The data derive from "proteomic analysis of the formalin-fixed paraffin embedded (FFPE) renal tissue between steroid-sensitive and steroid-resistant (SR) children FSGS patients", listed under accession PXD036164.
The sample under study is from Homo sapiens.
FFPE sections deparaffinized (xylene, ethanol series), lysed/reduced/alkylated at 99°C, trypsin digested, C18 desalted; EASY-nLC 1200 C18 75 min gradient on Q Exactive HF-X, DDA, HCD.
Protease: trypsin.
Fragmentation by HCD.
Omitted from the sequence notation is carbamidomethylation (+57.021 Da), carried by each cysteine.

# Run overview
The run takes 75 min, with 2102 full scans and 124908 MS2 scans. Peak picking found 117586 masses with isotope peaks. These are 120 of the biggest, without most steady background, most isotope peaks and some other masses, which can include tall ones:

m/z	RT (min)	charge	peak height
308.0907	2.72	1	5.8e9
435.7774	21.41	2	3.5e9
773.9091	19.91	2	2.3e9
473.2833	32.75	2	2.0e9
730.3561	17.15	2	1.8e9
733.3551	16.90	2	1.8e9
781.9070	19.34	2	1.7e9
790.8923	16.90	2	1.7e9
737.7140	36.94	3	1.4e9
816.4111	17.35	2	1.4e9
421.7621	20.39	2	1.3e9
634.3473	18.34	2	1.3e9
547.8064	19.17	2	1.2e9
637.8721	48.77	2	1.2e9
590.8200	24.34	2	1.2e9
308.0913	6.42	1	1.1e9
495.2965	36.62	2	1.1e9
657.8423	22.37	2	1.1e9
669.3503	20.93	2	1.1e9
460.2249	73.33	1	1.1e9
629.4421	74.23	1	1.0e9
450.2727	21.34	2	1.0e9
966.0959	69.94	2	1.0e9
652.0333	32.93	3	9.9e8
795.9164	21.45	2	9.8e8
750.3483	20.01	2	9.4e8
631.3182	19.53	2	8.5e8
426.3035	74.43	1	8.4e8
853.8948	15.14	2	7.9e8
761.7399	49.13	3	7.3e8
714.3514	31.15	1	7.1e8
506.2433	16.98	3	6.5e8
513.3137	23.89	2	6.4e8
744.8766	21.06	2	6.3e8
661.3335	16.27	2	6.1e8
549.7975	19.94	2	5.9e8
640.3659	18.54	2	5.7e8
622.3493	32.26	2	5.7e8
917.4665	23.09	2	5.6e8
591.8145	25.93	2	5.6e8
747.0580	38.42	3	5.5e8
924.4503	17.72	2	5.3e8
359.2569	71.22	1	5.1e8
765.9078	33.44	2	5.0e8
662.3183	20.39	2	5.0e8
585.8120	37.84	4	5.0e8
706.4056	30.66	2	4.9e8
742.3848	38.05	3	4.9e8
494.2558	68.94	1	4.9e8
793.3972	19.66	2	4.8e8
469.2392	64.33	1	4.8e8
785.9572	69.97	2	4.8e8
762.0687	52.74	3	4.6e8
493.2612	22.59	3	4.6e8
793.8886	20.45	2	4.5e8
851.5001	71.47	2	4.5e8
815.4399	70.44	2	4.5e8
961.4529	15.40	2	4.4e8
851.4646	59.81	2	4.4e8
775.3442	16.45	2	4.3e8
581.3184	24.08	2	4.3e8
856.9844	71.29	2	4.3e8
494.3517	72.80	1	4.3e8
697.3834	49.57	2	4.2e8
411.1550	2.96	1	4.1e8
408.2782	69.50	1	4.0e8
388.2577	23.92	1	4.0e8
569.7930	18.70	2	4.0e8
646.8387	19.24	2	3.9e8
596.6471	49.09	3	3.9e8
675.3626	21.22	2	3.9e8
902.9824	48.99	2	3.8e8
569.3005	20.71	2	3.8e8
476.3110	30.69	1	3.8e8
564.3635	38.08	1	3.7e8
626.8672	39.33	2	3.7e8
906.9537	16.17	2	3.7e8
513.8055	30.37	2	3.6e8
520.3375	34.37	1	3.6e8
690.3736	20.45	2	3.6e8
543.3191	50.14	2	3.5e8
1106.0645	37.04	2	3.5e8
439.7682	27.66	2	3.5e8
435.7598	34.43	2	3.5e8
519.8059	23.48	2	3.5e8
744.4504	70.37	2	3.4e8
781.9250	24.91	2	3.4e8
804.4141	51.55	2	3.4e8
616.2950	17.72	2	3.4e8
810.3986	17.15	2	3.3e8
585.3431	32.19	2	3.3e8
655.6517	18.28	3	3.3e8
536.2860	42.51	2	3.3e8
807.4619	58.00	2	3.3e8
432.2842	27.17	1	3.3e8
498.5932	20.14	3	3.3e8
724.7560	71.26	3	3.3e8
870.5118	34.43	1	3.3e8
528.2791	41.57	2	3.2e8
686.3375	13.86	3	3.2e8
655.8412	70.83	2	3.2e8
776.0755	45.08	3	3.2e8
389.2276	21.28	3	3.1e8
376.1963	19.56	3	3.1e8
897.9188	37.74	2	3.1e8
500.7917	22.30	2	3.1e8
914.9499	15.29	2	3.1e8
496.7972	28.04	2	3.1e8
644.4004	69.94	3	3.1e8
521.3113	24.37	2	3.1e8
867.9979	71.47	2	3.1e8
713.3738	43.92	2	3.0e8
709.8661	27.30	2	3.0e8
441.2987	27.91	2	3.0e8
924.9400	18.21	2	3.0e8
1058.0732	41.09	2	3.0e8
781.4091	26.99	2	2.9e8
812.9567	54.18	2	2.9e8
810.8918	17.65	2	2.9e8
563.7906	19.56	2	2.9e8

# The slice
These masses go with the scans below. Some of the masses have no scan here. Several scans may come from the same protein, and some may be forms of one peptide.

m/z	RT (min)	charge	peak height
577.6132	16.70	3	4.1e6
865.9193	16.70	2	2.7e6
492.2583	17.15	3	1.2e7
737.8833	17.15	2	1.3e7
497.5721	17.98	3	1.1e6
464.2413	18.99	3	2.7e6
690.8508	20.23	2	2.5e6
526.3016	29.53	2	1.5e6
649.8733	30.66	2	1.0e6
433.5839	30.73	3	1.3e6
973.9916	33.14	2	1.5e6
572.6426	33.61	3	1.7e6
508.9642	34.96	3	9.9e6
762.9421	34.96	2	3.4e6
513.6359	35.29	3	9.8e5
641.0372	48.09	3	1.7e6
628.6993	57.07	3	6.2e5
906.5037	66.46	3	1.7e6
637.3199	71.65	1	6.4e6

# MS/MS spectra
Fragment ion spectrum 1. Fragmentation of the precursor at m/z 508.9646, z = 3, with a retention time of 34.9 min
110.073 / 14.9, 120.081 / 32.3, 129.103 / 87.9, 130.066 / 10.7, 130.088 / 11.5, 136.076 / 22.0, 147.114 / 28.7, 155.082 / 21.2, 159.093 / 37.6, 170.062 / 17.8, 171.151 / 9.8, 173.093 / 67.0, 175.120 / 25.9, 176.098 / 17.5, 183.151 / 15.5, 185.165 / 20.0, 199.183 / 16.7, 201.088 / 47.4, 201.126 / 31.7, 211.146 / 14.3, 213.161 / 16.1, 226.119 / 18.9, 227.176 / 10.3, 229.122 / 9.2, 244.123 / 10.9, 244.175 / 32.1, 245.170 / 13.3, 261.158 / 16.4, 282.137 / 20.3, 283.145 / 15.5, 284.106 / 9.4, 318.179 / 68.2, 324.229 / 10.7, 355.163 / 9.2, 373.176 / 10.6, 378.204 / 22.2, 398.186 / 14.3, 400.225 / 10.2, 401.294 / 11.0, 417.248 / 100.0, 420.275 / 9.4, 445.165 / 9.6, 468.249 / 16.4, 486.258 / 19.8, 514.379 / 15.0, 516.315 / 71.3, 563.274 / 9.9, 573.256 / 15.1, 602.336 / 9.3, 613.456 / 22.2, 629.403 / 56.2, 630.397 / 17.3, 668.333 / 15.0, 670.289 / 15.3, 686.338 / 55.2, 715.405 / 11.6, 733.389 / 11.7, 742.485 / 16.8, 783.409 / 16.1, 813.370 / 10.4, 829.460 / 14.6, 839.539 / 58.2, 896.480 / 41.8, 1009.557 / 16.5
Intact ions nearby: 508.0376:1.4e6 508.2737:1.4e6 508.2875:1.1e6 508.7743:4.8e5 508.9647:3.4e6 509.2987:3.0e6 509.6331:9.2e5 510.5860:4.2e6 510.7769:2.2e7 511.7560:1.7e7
What each peak is: 147.11 -> y1+; 261.16 -> y2+; 318.18 -> y3+; 417.25 -> y4+; 516.32 -> y5+; 629.40 -> y6+; 742.49 -> y7+; 839.54 -> y8+; 420.28 -> y8++; 201.09 -> b2+; 445.17 -> b4+; 573.26 -> b5+; 686.34 -> b6+; 896.48 -> b8+; 1009.56 -> b9+; 129.10 -> y1-H2O+; 130.09 -> y1-NH3+; 400.23 -> y4-NH3+; 668.33 -> b6-H2O+; 173.09 -> a2+; 183.15 -> internal IP-CO; 185.17 -> internal LV-CO; 199.18 -> internal LL-CO; 211.15 -> internal IP; 213.16 -> internal LV; 227.18 -> internal LL; 324.23 -> internal IPL; 355.16 -> internal EDK-H2O; 373.18 -> internal EDK; 486.26 -> internal EDKI
Top candidate: AEEDKIPLLVVGNK (almost certain)
From: Ras-related protein Ral-B (RALB, P11234)

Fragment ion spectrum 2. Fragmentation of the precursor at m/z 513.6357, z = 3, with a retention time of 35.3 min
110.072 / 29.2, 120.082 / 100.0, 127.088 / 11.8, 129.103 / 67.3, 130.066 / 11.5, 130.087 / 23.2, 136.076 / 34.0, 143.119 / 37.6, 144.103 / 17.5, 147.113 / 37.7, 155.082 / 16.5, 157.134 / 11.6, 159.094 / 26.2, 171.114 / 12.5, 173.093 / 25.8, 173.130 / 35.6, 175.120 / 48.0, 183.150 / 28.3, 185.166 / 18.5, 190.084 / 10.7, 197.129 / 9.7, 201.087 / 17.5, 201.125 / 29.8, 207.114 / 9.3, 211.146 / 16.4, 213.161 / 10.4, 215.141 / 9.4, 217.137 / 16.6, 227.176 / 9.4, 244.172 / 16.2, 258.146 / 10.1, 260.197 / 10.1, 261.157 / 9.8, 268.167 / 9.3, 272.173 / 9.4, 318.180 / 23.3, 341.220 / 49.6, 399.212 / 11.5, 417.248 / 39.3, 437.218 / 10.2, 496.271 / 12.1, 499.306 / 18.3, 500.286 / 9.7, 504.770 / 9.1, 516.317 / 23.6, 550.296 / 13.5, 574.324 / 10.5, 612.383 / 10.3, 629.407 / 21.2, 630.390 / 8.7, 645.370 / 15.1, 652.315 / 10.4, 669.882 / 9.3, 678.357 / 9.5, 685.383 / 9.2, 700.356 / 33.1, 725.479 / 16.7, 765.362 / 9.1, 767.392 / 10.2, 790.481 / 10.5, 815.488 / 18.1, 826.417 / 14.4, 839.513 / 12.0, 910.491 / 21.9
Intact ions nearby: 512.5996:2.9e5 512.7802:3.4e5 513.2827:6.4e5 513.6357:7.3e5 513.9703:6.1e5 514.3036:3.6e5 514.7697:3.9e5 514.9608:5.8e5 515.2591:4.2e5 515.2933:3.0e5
Relative to scan 1, the neutral mass is about 14.01 Da heavier. Recurring here: scan 1's b2+, y1+, y2+, y3+, y4+, y5+ and y6+. Moved by the same mass: that scan's b6+ to 700.36, b8+ to 910.49.
What each peak is: 147.11 -> y1+; 261.16 -> y2+; 318.18 -> y3+; 417.25 -> y4+; 516.32 -> y5+; 629.41 -> y6+; 201.09 -> b2+; 700.36 -> b6+; 399.21 -> b7++; 910.49 -> b8+; 129.10 -> y1-H2O+; 130.09 -> y1-NH3+; 612.38 -> y6-NH3+; 173.09 -> a2+
Top candidate: AEEDK(+14.02)IPLLVVGNK (about even); or AEE(+14.02)DKIPLLVVGNK (less likely); or AEED(+14.02)KIPLLVVGNK (less likely)
Too few site-determining ions to place the modification firmly.
From: Ras-related protein Ral-B (RALB, P11234)

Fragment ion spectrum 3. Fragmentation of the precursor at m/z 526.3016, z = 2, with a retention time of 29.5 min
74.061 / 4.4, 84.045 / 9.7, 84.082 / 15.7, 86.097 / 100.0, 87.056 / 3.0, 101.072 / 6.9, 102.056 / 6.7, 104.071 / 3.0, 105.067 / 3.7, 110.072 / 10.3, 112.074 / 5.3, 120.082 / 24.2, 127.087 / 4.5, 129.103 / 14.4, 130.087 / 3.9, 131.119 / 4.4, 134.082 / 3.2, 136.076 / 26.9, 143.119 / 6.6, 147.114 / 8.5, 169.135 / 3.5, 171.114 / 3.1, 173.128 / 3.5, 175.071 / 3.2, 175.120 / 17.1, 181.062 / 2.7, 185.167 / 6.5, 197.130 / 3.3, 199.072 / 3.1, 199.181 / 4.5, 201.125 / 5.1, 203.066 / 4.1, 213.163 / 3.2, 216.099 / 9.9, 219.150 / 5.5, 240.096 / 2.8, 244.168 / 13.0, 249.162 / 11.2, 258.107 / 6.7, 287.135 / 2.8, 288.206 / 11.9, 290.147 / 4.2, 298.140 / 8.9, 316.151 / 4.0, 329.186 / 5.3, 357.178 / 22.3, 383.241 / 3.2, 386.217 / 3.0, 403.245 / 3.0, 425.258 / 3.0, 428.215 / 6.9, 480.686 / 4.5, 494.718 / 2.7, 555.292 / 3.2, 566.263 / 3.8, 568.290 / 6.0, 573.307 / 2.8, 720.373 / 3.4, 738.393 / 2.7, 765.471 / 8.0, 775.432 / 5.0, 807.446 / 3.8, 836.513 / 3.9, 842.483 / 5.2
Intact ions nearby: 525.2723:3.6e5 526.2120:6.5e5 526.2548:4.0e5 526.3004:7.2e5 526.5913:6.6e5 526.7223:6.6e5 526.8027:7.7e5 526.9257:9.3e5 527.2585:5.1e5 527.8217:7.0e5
What each peak is: none made
Top candidate: not identified

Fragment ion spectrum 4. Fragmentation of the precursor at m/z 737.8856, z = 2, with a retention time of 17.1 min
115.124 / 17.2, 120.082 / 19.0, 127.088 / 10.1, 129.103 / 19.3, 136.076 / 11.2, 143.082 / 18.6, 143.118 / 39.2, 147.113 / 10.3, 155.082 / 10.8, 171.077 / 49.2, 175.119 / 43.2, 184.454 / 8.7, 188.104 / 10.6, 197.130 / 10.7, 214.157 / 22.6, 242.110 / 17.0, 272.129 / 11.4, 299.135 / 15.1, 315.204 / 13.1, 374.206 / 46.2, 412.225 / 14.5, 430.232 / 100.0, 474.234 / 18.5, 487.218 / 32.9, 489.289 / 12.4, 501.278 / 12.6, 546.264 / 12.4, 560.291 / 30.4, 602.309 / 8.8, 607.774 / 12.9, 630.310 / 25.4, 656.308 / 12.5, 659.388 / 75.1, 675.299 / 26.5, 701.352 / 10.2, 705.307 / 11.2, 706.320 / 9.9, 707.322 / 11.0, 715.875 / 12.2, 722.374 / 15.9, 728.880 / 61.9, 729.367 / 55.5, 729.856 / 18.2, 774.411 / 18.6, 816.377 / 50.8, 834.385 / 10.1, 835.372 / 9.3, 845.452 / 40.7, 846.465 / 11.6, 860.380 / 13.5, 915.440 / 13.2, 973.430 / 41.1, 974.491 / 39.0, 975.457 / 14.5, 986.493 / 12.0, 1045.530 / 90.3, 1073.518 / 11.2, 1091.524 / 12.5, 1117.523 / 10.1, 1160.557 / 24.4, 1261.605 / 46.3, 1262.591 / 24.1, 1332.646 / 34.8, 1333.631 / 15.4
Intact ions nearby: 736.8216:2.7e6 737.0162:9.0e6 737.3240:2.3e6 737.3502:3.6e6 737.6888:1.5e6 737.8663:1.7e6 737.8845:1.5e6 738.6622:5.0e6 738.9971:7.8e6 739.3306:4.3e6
What each peak is: 175.12 -> y1+; 659.39 -> y6+; 774.41 -> y7+; 845.45 -> y8+; 974.49 -> y9+; 1045.53 -> y10+; 1160.56 -> y11+; 1261.61 -> y12+; 1332.65 -> y13+; 214.16 -> b2+; 315.20 -> b3+; 430.23 -> b4+; 630.31 -> b6+; 701.35 -> b7+; 816.38 -> b8+; 915.44 -> b9+; 986.49 -> b10+; 1073.52 -> b11+; 197.13 -> b2-NH3+; 412.23 -> b4-H2O+; 115.12 -> a1+; 728.88 -> parent-H2O++; 729.37 -> parent-NH3++
Top candidate: K(+14.02)ATDAEADVASLNR (highly likely)
From: Tropomyosin alpha-1 chain (TPM1, P09493) (or a close relative)

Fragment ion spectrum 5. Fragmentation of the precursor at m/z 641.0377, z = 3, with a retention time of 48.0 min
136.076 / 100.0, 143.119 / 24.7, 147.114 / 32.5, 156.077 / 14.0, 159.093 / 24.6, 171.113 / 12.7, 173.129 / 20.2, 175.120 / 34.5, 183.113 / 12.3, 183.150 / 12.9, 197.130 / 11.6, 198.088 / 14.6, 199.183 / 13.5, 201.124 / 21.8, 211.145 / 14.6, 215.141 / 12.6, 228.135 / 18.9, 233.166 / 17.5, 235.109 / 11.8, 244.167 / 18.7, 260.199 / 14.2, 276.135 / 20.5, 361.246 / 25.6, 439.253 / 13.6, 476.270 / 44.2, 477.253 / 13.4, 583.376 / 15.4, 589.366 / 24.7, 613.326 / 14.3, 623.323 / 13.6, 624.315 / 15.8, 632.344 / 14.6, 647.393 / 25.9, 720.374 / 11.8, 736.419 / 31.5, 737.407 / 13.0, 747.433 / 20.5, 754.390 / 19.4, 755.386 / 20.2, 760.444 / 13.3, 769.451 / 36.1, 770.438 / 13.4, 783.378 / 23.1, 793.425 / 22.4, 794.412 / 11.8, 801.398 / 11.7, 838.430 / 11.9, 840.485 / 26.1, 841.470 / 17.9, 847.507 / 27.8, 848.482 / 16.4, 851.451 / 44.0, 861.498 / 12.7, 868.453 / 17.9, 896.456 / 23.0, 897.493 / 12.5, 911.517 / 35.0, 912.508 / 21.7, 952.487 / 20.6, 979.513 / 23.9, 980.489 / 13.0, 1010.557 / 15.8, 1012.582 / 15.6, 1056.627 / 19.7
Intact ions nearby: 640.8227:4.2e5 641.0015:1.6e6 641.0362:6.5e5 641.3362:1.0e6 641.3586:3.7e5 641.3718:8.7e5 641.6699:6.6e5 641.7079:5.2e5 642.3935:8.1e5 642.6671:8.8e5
What each peak is: 147.11 -> y1+; 244.17 -> y2+; 647.39 -> y5+; 847.51 -> y7+; 1010.56 -> y8+; 583.38 -> b5+; 769.45 -> b7+; 840.49 -> b8+; 911.52 -> b9+; 136.08 -> Imm-Y
Top candidate: K(+14.02)VDIIADAAYSIFQKPK (highly likely)
From: Hydroxysteroid dehydrogenase-like protein 2 (HSDL2, Q6YN16)

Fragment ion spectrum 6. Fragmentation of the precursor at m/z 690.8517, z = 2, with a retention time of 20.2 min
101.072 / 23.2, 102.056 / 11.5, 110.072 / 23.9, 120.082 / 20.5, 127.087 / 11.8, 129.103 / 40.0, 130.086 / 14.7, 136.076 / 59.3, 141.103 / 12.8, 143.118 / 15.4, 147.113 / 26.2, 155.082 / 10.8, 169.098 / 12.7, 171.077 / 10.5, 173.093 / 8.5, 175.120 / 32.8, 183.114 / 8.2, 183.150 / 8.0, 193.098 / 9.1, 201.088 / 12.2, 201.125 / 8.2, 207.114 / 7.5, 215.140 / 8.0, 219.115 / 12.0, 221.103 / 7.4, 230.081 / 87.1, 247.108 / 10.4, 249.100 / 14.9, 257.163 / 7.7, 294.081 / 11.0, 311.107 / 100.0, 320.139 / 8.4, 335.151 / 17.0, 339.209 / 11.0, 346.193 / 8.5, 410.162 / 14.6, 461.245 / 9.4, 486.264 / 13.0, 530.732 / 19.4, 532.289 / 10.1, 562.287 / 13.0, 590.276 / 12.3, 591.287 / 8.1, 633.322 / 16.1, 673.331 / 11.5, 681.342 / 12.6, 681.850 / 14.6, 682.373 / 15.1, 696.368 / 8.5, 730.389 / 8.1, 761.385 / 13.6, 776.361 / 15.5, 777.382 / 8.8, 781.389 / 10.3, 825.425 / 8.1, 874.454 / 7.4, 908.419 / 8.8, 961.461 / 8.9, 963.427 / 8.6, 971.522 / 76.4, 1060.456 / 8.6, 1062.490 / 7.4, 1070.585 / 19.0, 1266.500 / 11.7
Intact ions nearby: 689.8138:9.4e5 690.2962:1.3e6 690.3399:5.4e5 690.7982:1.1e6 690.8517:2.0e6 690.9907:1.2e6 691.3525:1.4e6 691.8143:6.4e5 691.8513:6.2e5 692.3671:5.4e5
What each peak is: 147.11 -> y1+; 562.29 -> y5+; 633.32 -> y6+; 761.39 -> y7+; 874.45 -> y8+; 971.52 -> y9+; 486.26 -> y9++; 1070.59 -> y10+; 311.11 -> b2+; 129.10 -> y1-H2O+; 130.09 -> y1-NH3+; 247.11 -> b2-CH4SO+; 681.85 -> parent-H2O++; 101.07 -> Imm-Q; 102.06 -> Imm-E; 136.08 -> Imm-Y
Top candidate: YM(+15.99)VPLQASAQEK (almost certain)
From: Solute carrier family 22 member 6 (SLC22A6, Q4U2R8)

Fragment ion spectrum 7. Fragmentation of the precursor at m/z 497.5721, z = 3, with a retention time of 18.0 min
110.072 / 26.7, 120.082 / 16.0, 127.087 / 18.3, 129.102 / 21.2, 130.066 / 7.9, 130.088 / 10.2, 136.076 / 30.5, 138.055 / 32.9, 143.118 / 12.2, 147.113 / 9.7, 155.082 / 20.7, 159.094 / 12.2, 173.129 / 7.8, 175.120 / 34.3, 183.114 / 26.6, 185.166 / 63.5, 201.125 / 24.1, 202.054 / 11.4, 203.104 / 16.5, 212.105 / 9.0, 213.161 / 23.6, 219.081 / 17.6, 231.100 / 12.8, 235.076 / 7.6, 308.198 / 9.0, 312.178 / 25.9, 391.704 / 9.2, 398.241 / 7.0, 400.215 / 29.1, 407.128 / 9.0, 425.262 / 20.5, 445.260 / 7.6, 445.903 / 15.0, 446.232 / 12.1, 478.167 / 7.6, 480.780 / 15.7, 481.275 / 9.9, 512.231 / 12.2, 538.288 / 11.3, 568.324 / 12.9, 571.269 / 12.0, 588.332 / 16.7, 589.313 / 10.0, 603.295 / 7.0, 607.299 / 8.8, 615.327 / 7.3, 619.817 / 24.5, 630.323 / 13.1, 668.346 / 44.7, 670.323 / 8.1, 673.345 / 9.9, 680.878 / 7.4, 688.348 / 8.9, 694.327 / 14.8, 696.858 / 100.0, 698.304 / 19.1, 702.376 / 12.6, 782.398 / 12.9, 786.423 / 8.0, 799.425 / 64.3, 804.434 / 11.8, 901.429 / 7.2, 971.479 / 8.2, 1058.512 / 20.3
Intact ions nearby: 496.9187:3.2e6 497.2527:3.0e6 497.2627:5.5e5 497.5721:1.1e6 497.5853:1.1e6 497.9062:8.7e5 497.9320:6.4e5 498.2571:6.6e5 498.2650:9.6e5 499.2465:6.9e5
What each peak is: none made
Top candidate: unidentified

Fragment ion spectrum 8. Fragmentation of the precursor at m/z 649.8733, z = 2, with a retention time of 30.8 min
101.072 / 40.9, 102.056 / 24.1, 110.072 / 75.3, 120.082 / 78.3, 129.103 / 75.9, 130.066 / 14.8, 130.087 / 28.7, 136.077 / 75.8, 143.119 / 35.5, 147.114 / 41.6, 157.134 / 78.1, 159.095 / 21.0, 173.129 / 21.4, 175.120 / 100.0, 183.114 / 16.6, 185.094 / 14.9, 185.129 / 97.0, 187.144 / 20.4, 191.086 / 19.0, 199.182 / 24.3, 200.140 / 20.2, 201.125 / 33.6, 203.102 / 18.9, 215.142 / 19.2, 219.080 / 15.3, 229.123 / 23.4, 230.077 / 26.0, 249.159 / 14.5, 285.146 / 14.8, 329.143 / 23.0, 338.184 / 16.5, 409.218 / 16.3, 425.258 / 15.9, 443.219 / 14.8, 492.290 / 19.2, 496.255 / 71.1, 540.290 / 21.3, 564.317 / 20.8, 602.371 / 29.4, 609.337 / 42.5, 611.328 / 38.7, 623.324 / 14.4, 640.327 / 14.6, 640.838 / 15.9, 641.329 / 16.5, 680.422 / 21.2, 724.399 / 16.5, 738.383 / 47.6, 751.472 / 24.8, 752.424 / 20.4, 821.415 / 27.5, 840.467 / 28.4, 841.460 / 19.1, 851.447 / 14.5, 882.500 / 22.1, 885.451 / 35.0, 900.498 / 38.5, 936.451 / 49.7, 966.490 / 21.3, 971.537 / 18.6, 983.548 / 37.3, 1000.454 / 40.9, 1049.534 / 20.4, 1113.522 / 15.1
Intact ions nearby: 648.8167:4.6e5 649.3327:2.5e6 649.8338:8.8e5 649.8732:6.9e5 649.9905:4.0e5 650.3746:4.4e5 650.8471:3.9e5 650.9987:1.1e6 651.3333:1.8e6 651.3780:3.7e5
What each peak is: 175.12 -> y1+; 680.42 -> y6+; 751.47 -> y7+; 882.50 -> y8+; 983.55 -> y9+; 203.10 -> b2+; 185.09 -> b2-H2O+; 851.45 -> b8-H2O+; 110.07 -> Imm-H
Top candidate: TTITMAHLLAAR (almost certain)
From: Protein FAM98B (FAM98B, Q52LJ0)
Likely co-fragmented peptide: LALDM(+15.99)EISAYR (2+, m/z 649.33): 185.13 -> b2+; 338.18 -> y2+; 409.22 -> y3+; 496.26 -> y4+; 609.34 -> y5+; 738.38 -> y6+; 1113.52 -> y9+

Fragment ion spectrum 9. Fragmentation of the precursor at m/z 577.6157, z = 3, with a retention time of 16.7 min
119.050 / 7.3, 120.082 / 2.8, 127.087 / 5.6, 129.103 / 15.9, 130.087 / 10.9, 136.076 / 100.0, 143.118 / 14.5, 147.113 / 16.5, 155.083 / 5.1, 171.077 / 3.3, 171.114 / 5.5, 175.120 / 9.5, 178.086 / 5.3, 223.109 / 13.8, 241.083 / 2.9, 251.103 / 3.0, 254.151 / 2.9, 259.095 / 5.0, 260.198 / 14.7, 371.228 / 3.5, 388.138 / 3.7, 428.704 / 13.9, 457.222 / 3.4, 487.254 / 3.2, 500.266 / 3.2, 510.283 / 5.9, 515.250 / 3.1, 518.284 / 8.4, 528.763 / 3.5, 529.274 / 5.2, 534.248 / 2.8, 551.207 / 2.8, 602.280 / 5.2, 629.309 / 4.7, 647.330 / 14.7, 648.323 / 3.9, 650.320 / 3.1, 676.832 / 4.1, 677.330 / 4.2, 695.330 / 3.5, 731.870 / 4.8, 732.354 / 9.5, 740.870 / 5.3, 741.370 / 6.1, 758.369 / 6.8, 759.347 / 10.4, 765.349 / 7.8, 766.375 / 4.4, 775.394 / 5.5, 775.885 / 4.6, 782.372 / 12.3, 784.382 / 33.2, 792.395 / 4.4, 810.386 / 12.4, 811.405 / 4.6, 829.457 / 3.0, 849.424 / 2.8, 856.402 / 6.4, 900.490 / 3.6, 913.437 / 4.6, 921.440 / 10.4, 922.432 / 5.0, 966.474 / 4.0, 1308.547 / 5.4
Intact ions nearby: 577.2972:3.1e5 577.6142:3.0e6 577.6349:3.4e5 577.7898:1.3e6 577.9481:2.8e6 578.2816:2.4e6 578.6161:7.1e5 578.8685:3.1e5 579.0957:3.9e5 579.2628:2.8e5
What each peak is: 147.11 -> y1+; 260.20 -> y2+; 518.28 -> y4+; 647.33 -> y5+; 810.39 -> y6+; 966.47 -> y7+; 676.83 -> y10++; 740.87 -> y11++; 784.38 -> y12++; 251.10 -> b2+; 650.32 -> b5+; 765.35 -> b6+; 921.44 -> b7+; 129.10 -> y1-H2O+; 130.09 -> y1-NH3+; 371.23 -> y3-H2O+; 500.27 -> y4-H2O+; 629.31 -> y5-H2O+; 731.87 -> y11-H2O++; 732.35 -> y11-NH3++; 775.89 -> y12-NH3++; 534.25 -> b8-NH3++; 223.11 -> a2+; 241.08 -> internal EE-H2O; 259.10 -> internal EE; 388.14 -> internal EEE; 487.25 -> internal SQK(+14.02)E; 515.25 -> internal QK(+14.02)ED; 136.08 -> Imm-Y; 677.33 -> y10++ M+1; 741.37 -> y11++ M+1
Top candidate: YSQK(+14.02)EDRYEEEIK (about even); or YSQKE(+14.02)DRYEEEIK (less likely); or YSQKED(+14.02)RYEEEIK (less likely)
Too few site-determining ions to place the modification firmly.
From: Tropomyosin alpha-1 chain (TPM1, P09493)

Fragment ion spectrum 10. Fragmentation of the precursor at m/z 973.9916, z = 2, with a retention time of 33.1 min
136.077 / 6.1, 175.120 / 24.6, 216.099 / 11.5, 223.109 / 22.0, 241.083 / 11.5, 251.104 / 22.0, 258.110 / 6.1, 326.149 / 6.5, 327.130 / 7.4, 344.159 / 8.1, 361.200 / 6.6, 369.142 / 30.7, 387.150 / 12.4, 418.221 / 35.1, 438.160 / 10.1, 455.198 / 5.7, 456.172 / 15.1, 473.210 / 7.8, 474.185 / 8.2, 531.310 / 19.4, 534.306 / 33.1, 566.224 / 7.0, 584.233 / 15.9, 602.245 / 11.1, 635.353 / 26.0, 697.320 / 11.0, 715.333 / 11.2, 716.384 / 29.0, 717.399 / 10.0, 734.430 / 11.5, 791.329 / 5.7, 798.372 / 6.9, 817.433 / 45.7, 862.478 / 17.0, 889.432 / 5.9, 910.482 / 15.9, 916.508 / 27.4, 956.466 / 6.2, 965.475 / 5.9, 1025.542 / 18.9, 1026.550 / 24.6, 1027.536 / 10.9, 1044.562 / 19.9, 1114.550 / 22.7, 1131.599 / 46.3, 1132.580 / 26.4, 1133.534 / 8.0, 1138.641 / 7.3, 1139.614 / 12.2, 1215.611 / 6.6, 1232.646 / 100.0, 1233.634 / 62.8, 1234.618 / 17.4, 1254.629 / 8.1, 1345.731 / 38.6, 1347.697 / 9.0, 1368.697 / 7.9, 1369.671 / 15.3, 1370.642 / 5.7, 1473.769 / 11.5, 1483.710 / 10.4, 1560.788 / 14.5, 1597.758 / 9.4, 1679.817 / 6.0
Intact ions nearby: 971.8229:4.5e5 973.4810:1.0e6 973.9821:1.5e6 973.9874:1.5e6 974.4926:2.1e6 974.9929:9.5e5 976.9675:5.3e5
What each peak is: 175.12 -> y1+; 361.20 -> y2+; 418.22 -> y3+; 531.31 -> y4+; 716.38 -> y6+; 817.43 -> y7+; 916.51 -> y8+; 1044.56 -> y9+; 1131.60 -> y10+; 1232.65 -> y11+; 1345.73 -> y12+; 1473.77 -> y13+; 387.15 -> b3+; 474.19 -> b4+; 602.25 -> b5+; 715.33 -> b6+; 1026.55 -> y9-H2O+; 1027.54 -> y9-NH3+; 1114.55 -> y10-NH3+; 1215.61 -> y11-NH3+; 241.08 -> b2-H2O+; 369.14 -> b3-H2O+; 456.17 -> b4-H2O+; 584.23 -> b5-H2O+; 697.32 -> b6-H2O+; 798.37 -> b7-H2O+; 965.48 -> parent-NH3++; 216.10 -> internal QS; 258.11 -> internal EQ; 326.15 -> internal QSQ-H2O; 344.16 -> internal QSQ
Top candidate: EEQSQITSQVTGQIGWR (almost certain)
From: AP-2 complex subunit mu (AP2M1, Q96CW1)

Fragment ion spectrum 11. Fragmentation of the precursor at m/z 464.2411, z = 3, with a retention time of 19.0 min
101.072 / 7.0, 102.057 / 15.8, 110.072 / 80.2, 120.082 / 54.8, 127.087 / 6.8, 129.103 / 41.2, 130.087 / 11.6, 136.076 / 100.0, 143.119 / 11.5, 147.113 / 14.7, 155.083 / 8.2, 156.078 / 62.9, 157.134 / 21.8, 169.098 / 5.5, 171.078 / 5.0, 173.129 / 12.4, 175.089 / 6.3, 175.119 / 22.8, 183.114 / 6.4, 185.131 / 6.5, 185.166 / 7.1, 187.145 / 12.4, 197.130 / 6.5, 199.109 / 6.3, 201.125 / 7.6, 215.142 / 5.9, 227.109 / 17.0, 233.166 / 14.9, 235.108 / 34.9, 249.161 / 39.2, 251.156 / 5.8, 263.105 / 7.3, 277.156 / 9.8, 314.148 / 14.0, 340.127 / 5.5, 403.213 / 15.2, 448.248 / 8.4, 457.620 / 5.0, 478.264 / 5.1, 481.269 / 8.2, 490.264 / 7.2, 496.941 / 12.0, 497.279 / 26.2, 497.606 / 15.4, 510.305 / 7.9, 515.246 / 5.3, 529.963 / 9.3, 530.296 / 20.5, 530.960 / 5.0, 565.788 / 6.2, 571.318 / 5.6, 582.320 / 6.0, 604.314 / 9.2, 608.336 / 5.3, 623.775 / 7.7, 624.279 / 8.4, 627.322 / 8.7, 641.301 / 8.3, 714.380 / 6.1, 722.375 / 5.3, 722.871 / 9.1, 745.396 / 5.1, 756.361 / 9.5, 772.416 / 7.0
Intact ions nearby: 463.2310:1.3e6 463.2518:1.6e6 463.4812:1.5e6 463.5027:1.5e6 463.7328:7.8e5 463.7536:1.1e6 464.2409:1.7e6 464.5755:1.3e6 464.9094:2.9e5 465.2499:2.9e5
What each peak is: 175.12 -> y1+; 490.26 -> y4+; 627.32 -> y5+; 756.36 -> y6+; 515.25 -> y9++; 233.17 -> a2+; 340.13 -> internal HDS; 102.06 -> Imm-E; 110.07 -> Imm-H; 120.08 -> Imm-F
Top candidate: FITSSVEHDSIR (more likely than not)
From: Selenocysteine lyase (SCLY, Q96I15), if the peptide is right

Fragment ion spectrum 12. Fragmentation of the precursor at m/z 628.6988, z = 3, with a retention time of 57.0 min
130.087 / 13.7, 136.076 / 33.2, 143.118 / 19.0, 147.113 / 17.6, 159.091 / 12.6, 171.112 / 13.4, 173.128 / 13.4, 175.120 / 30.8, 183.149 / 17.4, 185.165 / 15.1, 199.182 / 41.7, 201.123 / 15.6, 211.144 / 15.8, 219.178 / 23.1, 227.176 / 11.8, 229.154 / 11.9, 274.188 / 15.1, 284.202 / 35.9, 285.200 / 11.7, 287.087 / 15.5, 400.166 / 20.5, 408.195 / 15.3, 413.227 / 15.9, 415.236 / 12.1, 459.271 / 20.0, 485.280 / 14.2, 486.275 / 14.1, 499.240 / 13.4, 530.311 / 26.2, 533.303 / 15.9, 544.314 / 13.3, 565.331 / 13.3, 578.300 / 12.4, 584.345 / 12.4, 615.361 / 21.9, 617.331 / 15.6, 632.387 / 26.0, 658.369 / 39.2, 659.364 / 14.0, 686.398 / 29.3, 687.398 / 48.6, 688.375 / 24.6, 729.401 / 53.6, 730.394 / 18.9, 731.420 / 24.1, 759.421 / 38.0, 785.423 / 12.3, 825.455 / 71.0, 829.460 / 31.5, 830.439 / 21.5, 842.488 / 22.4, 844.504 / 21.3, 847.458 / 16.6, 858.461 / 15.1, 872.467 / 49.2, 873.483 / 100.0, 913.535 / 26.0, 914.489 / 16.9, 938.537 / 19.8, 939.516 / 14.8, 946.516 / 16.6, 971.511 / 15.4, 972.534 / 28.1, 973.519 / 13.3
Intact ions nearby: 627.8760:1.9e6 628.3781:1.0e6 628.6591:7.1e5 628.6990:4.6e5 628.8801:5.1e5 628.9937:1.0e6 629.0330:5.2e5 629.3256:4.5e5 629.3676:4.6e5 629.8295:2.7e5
What each peak is: 147.11 -> y1+; 565.33 -> y5+; 825.46 -> y7+; 413.23 -> y7++; 938.54 -> y8+; 533.30 -> b5+; 632.39 -> b6+; 847.46 -> b8+; 530.31 -> b10++; 130.09 -> y1-NH3+; 201.12 -> y4-NH3++; 615.36 -> b6-NH3+; 829.46 -> b8-H2O+; 830.44 -> b8-NH3+; 415.24 -> b8-H2O++; 136.08 -> Imm-Y
Top candidate: SK(+14.02)GVFVQSVLPYFVATK (less likely)
From: Very-long-chain 3-oxoacyl-CoA reductase (HSD17B12, Q53GQ0), if the peptide is right

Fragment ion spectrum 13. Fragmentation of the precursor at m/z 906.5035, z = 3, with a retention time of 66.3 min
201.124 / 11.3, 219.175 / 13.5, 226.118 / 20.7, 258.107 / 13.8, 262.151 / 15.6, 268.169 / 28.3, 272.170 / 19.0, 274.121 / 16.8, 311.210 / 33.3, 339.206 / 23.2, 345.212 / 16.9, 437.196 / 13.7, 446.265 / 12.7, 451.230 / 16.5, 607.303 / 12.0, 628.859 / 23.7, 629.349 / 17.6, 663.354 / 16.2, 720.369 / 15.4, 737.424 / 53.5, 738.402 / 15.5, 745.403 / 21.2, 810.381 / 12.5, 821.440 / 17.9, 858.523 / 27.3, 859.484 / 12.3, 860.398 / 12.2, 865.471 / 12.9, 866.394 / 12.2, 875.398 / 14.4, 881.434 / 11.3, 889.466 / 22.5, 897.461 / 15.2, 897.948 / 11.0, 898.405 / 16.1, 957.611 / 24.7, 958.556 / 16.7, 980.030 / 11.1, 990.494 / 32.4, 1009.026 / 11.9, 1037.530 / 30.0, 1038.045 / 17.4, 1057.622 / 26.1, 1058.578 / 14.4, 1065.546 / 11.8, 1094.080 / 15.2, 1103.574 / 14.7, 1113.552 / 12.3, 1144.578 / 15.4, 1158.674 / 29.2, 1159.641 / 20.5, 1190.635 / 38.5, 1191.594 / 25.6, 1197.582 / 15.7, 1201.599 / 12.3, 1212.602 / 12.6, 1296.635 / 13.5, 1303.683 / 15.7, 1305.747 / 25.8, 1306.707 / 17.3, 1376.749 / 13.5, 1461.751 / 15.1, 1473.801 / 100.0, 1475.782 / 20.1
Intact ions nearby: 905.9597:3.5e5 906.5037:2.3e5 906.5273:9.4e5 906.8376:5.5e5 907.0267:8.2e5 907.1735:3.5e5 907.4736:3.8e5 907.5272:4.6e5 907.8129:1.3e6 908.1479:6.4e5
What each peak is: 345.21 -> y3+; 446.27 -> y4+; 889.47 -> y8+; 990.49 -> y9+; 1103.57 -> y10+; 1190.64 -> y11+; 1461.75 -> y14+; 858.52 -> b8+; 628.86 -> b12++; 272.17 -> b2-H2O+; 663.35 -> b13-H2O++
Top candidate: K(+14.02)FGGIDILVNNASAISLTNTLDTPTK (less likely); or KFGGID(+14.02)ILVNNASAISLTNTLDTPTK (less likely)
Too few site-determining ions to place the modification firmly.
From: Hydroxysteroid dehydrogenase-like protein 2 (HSDL2, Q6YN16), if the peptide is right

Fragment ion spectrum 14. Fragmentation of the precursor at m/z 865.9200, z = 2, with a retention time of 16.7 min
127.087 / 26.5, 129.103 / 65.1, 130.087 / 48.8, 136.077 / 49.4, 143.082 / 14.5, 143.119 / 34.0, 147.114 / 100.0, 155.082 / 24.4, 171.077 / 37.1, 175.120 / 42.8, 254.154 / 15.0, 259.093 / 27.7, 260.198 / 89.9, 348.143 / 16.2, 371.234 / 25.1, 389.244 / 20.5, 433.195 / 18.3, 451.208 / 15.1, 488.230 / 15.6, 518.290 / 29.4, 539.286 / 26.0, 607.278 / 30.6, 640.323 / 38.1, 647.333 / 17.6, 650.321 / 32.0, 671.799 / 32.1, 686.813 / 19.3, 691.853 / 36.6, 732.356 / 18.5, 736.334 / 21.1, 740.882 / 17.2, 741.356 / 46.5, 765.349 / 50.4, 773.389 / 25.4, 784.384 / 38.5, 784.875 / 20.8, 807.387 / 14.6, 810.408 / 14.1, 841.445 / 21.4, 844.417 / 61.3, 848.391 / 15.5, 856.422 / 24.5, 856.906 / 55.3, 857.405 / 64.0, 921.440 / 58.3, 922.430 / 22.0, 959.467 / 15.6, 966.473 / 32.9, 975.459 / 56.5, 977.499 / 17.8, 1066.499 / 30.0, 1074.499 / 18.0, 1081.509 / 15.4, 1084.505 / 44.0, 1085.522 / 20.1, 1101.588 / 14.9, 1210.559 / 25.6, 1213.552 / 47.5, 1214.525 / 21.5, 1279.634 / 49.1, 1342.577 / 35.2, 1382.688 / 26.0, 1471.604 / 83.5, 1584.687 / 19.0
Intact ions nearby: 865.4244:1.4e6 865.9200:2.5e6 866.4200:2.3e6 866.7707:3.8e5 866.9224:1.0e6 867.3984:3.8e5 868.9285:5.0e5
What each peak is: 147.11 -> y1+; 260.20 -> y2+; 389.24 -> y3+; 518.29 -> y4+; 647.33 -> y5+; 966.47 -> y7+; 1081.51 -> y8+; 1210.56 -> y9+; 740.88 -> y11++; 784.38 -> y12++; 650.32 -> b5+; 765.35 -> b6+; 921.44 -> b7+; 1084.51 -> b8+; 1213.55 -> b9+; 607.28 -> b9++; 1342.58 -> b10+; 671.80 -> b10++; 736.33 -> b11++; 1584.69 -> b12+; 129.10 -> y1-H2O+; 130.09 -> y1-NH3+; 371.23 -> y3-H2O+; 732.36 -> y11-NH3++; 1066.50 -> b8-H2O+; 856.91 -> parent-H2O++; 857.41 -> parent-NH3++; 259.09 -> internal EE; 136.08 -> Imm-Y
Top candidate: YSQK(+14.02)EDRYEEEIK (highly likely)
From: Tropomyosin alpha-1 chain (TPM1, P09493)

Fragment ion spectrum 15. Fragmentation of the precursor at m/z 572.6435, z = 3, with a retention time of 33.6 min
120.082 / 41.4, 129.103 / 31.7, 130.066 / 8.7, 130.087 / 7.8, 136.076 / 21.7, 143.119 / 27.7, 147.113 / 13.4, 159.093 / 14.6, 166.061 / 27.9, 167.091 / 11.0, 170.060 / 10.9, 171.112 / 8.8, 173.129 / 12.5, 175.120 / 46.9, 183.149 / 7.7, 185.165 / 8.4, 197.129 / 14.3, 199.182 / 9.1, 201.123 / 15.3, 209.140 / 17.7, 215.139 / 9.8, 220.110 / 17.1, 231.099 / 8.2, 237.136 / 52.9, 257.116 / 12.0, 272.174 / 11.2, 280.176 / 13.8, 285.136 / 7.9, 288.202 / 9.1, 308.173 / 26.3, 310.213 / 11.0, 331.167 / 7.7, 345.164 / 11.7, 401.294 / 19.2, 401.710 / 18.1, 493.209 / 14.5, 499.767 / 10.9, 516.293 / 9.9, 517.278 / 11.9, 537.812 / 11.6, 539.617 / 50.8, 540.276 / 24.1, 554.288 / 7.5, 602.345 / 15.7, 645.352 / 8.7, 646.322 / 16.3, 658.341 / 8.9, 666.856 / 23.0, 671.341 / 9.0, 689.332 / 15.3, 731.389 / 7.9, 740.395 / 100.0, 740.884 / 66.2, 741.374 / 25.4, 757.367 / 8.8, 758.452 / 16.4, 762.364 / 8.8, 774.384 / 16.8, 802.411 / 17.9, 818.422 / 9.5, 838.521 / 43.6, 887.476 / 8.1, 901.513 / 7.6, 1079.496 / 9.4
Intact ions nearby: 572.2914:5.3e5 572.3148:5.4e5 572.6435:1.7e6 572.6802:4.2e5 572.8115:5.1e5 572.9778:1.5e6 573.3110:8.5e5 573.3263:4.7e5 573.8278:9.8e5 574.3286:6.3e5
What each peak is: 175.12 -> y1+; 288.20 -> y2+; 401.29 -> y3+; 645.35 -> y5+; 758.45 -> y6+; 537.81 -> y9++; 666.86 -> y11++; 740.40 -> y12++; 539.62 -> y13+++; 237.14 -> b2+; 658.34 -> y11-NH3++; 731.39 -> y12-H2O++; 209.14 -> a2+; 120.08 -> Imm-F
Top candidate: VHFEESSK(+14.02)LEDLLR (highly likely)
From: X-ray repair cross-complementing protein 6 (XRCC6, P12956)

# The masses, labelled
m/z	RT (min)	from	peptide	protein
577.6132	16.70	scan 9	YSQK(+14.02)EDRYEEEIK (site uncertain)	TPM1
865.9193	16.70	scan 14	YSQK(+14.02)EDRYEEEIK	TPM1
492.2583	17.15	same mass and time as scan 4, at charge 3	K(+14.02)ATDAEADVASLNR	TPM1 (or a close relative)
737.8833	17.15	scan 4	K(+14.02)ATDAEADVASLNR	TPM1 (or a close relative)
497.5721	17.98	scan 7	no label	-
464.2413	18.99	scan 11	FITSSVEHDSIR (uncertain)	SCLY, if the peptide is right
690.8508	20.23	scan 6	YM(+15.99)VPLQASAQEK	SLC22A6
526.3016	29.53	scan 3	no label	-
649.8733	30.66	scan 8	TTITMAHLLAAR	FAM98B
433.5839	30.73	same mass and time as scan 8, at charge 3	TTITMAHLLAAR	FAM98B
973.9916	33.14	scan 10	EEQSQITSQVTGQIGWR	AP2M1
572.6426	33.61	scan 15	VHFEESSK(+14.02)LEDLLR	XRCC6
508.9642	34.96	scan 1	AEEDKIPLLVVGNK	RALB
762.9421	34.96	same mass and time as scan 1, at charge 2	AEEDKIPLLVVGNK	RALB
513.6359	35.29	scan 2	AEEDK(+14.02)IPLLVVGNK (site uncertain)	RALB
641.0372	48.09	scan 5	K(+14.02)VDIIADAAYSIFQKPK	HSDL2
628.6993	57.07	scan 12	SK(+14.02)GVFVQSVLPYFVATK (only a guess)	HSD17B12, if the peptide is right
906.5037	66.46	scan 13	K(+14.02)FGGIDILVNNASAISLTNTLDTPTK (only a guess)	HSDL2, if the peptide is right
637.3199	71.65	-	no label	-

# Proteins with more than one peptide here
- Scans 4, 9 and 14: 2 peptides of Tropomyosin alpha-1 chain (TPM1, P09493). These scans cover residues 77-90 and 214-226 of its 284 residues. 1 of the peptides could also come from a close relative.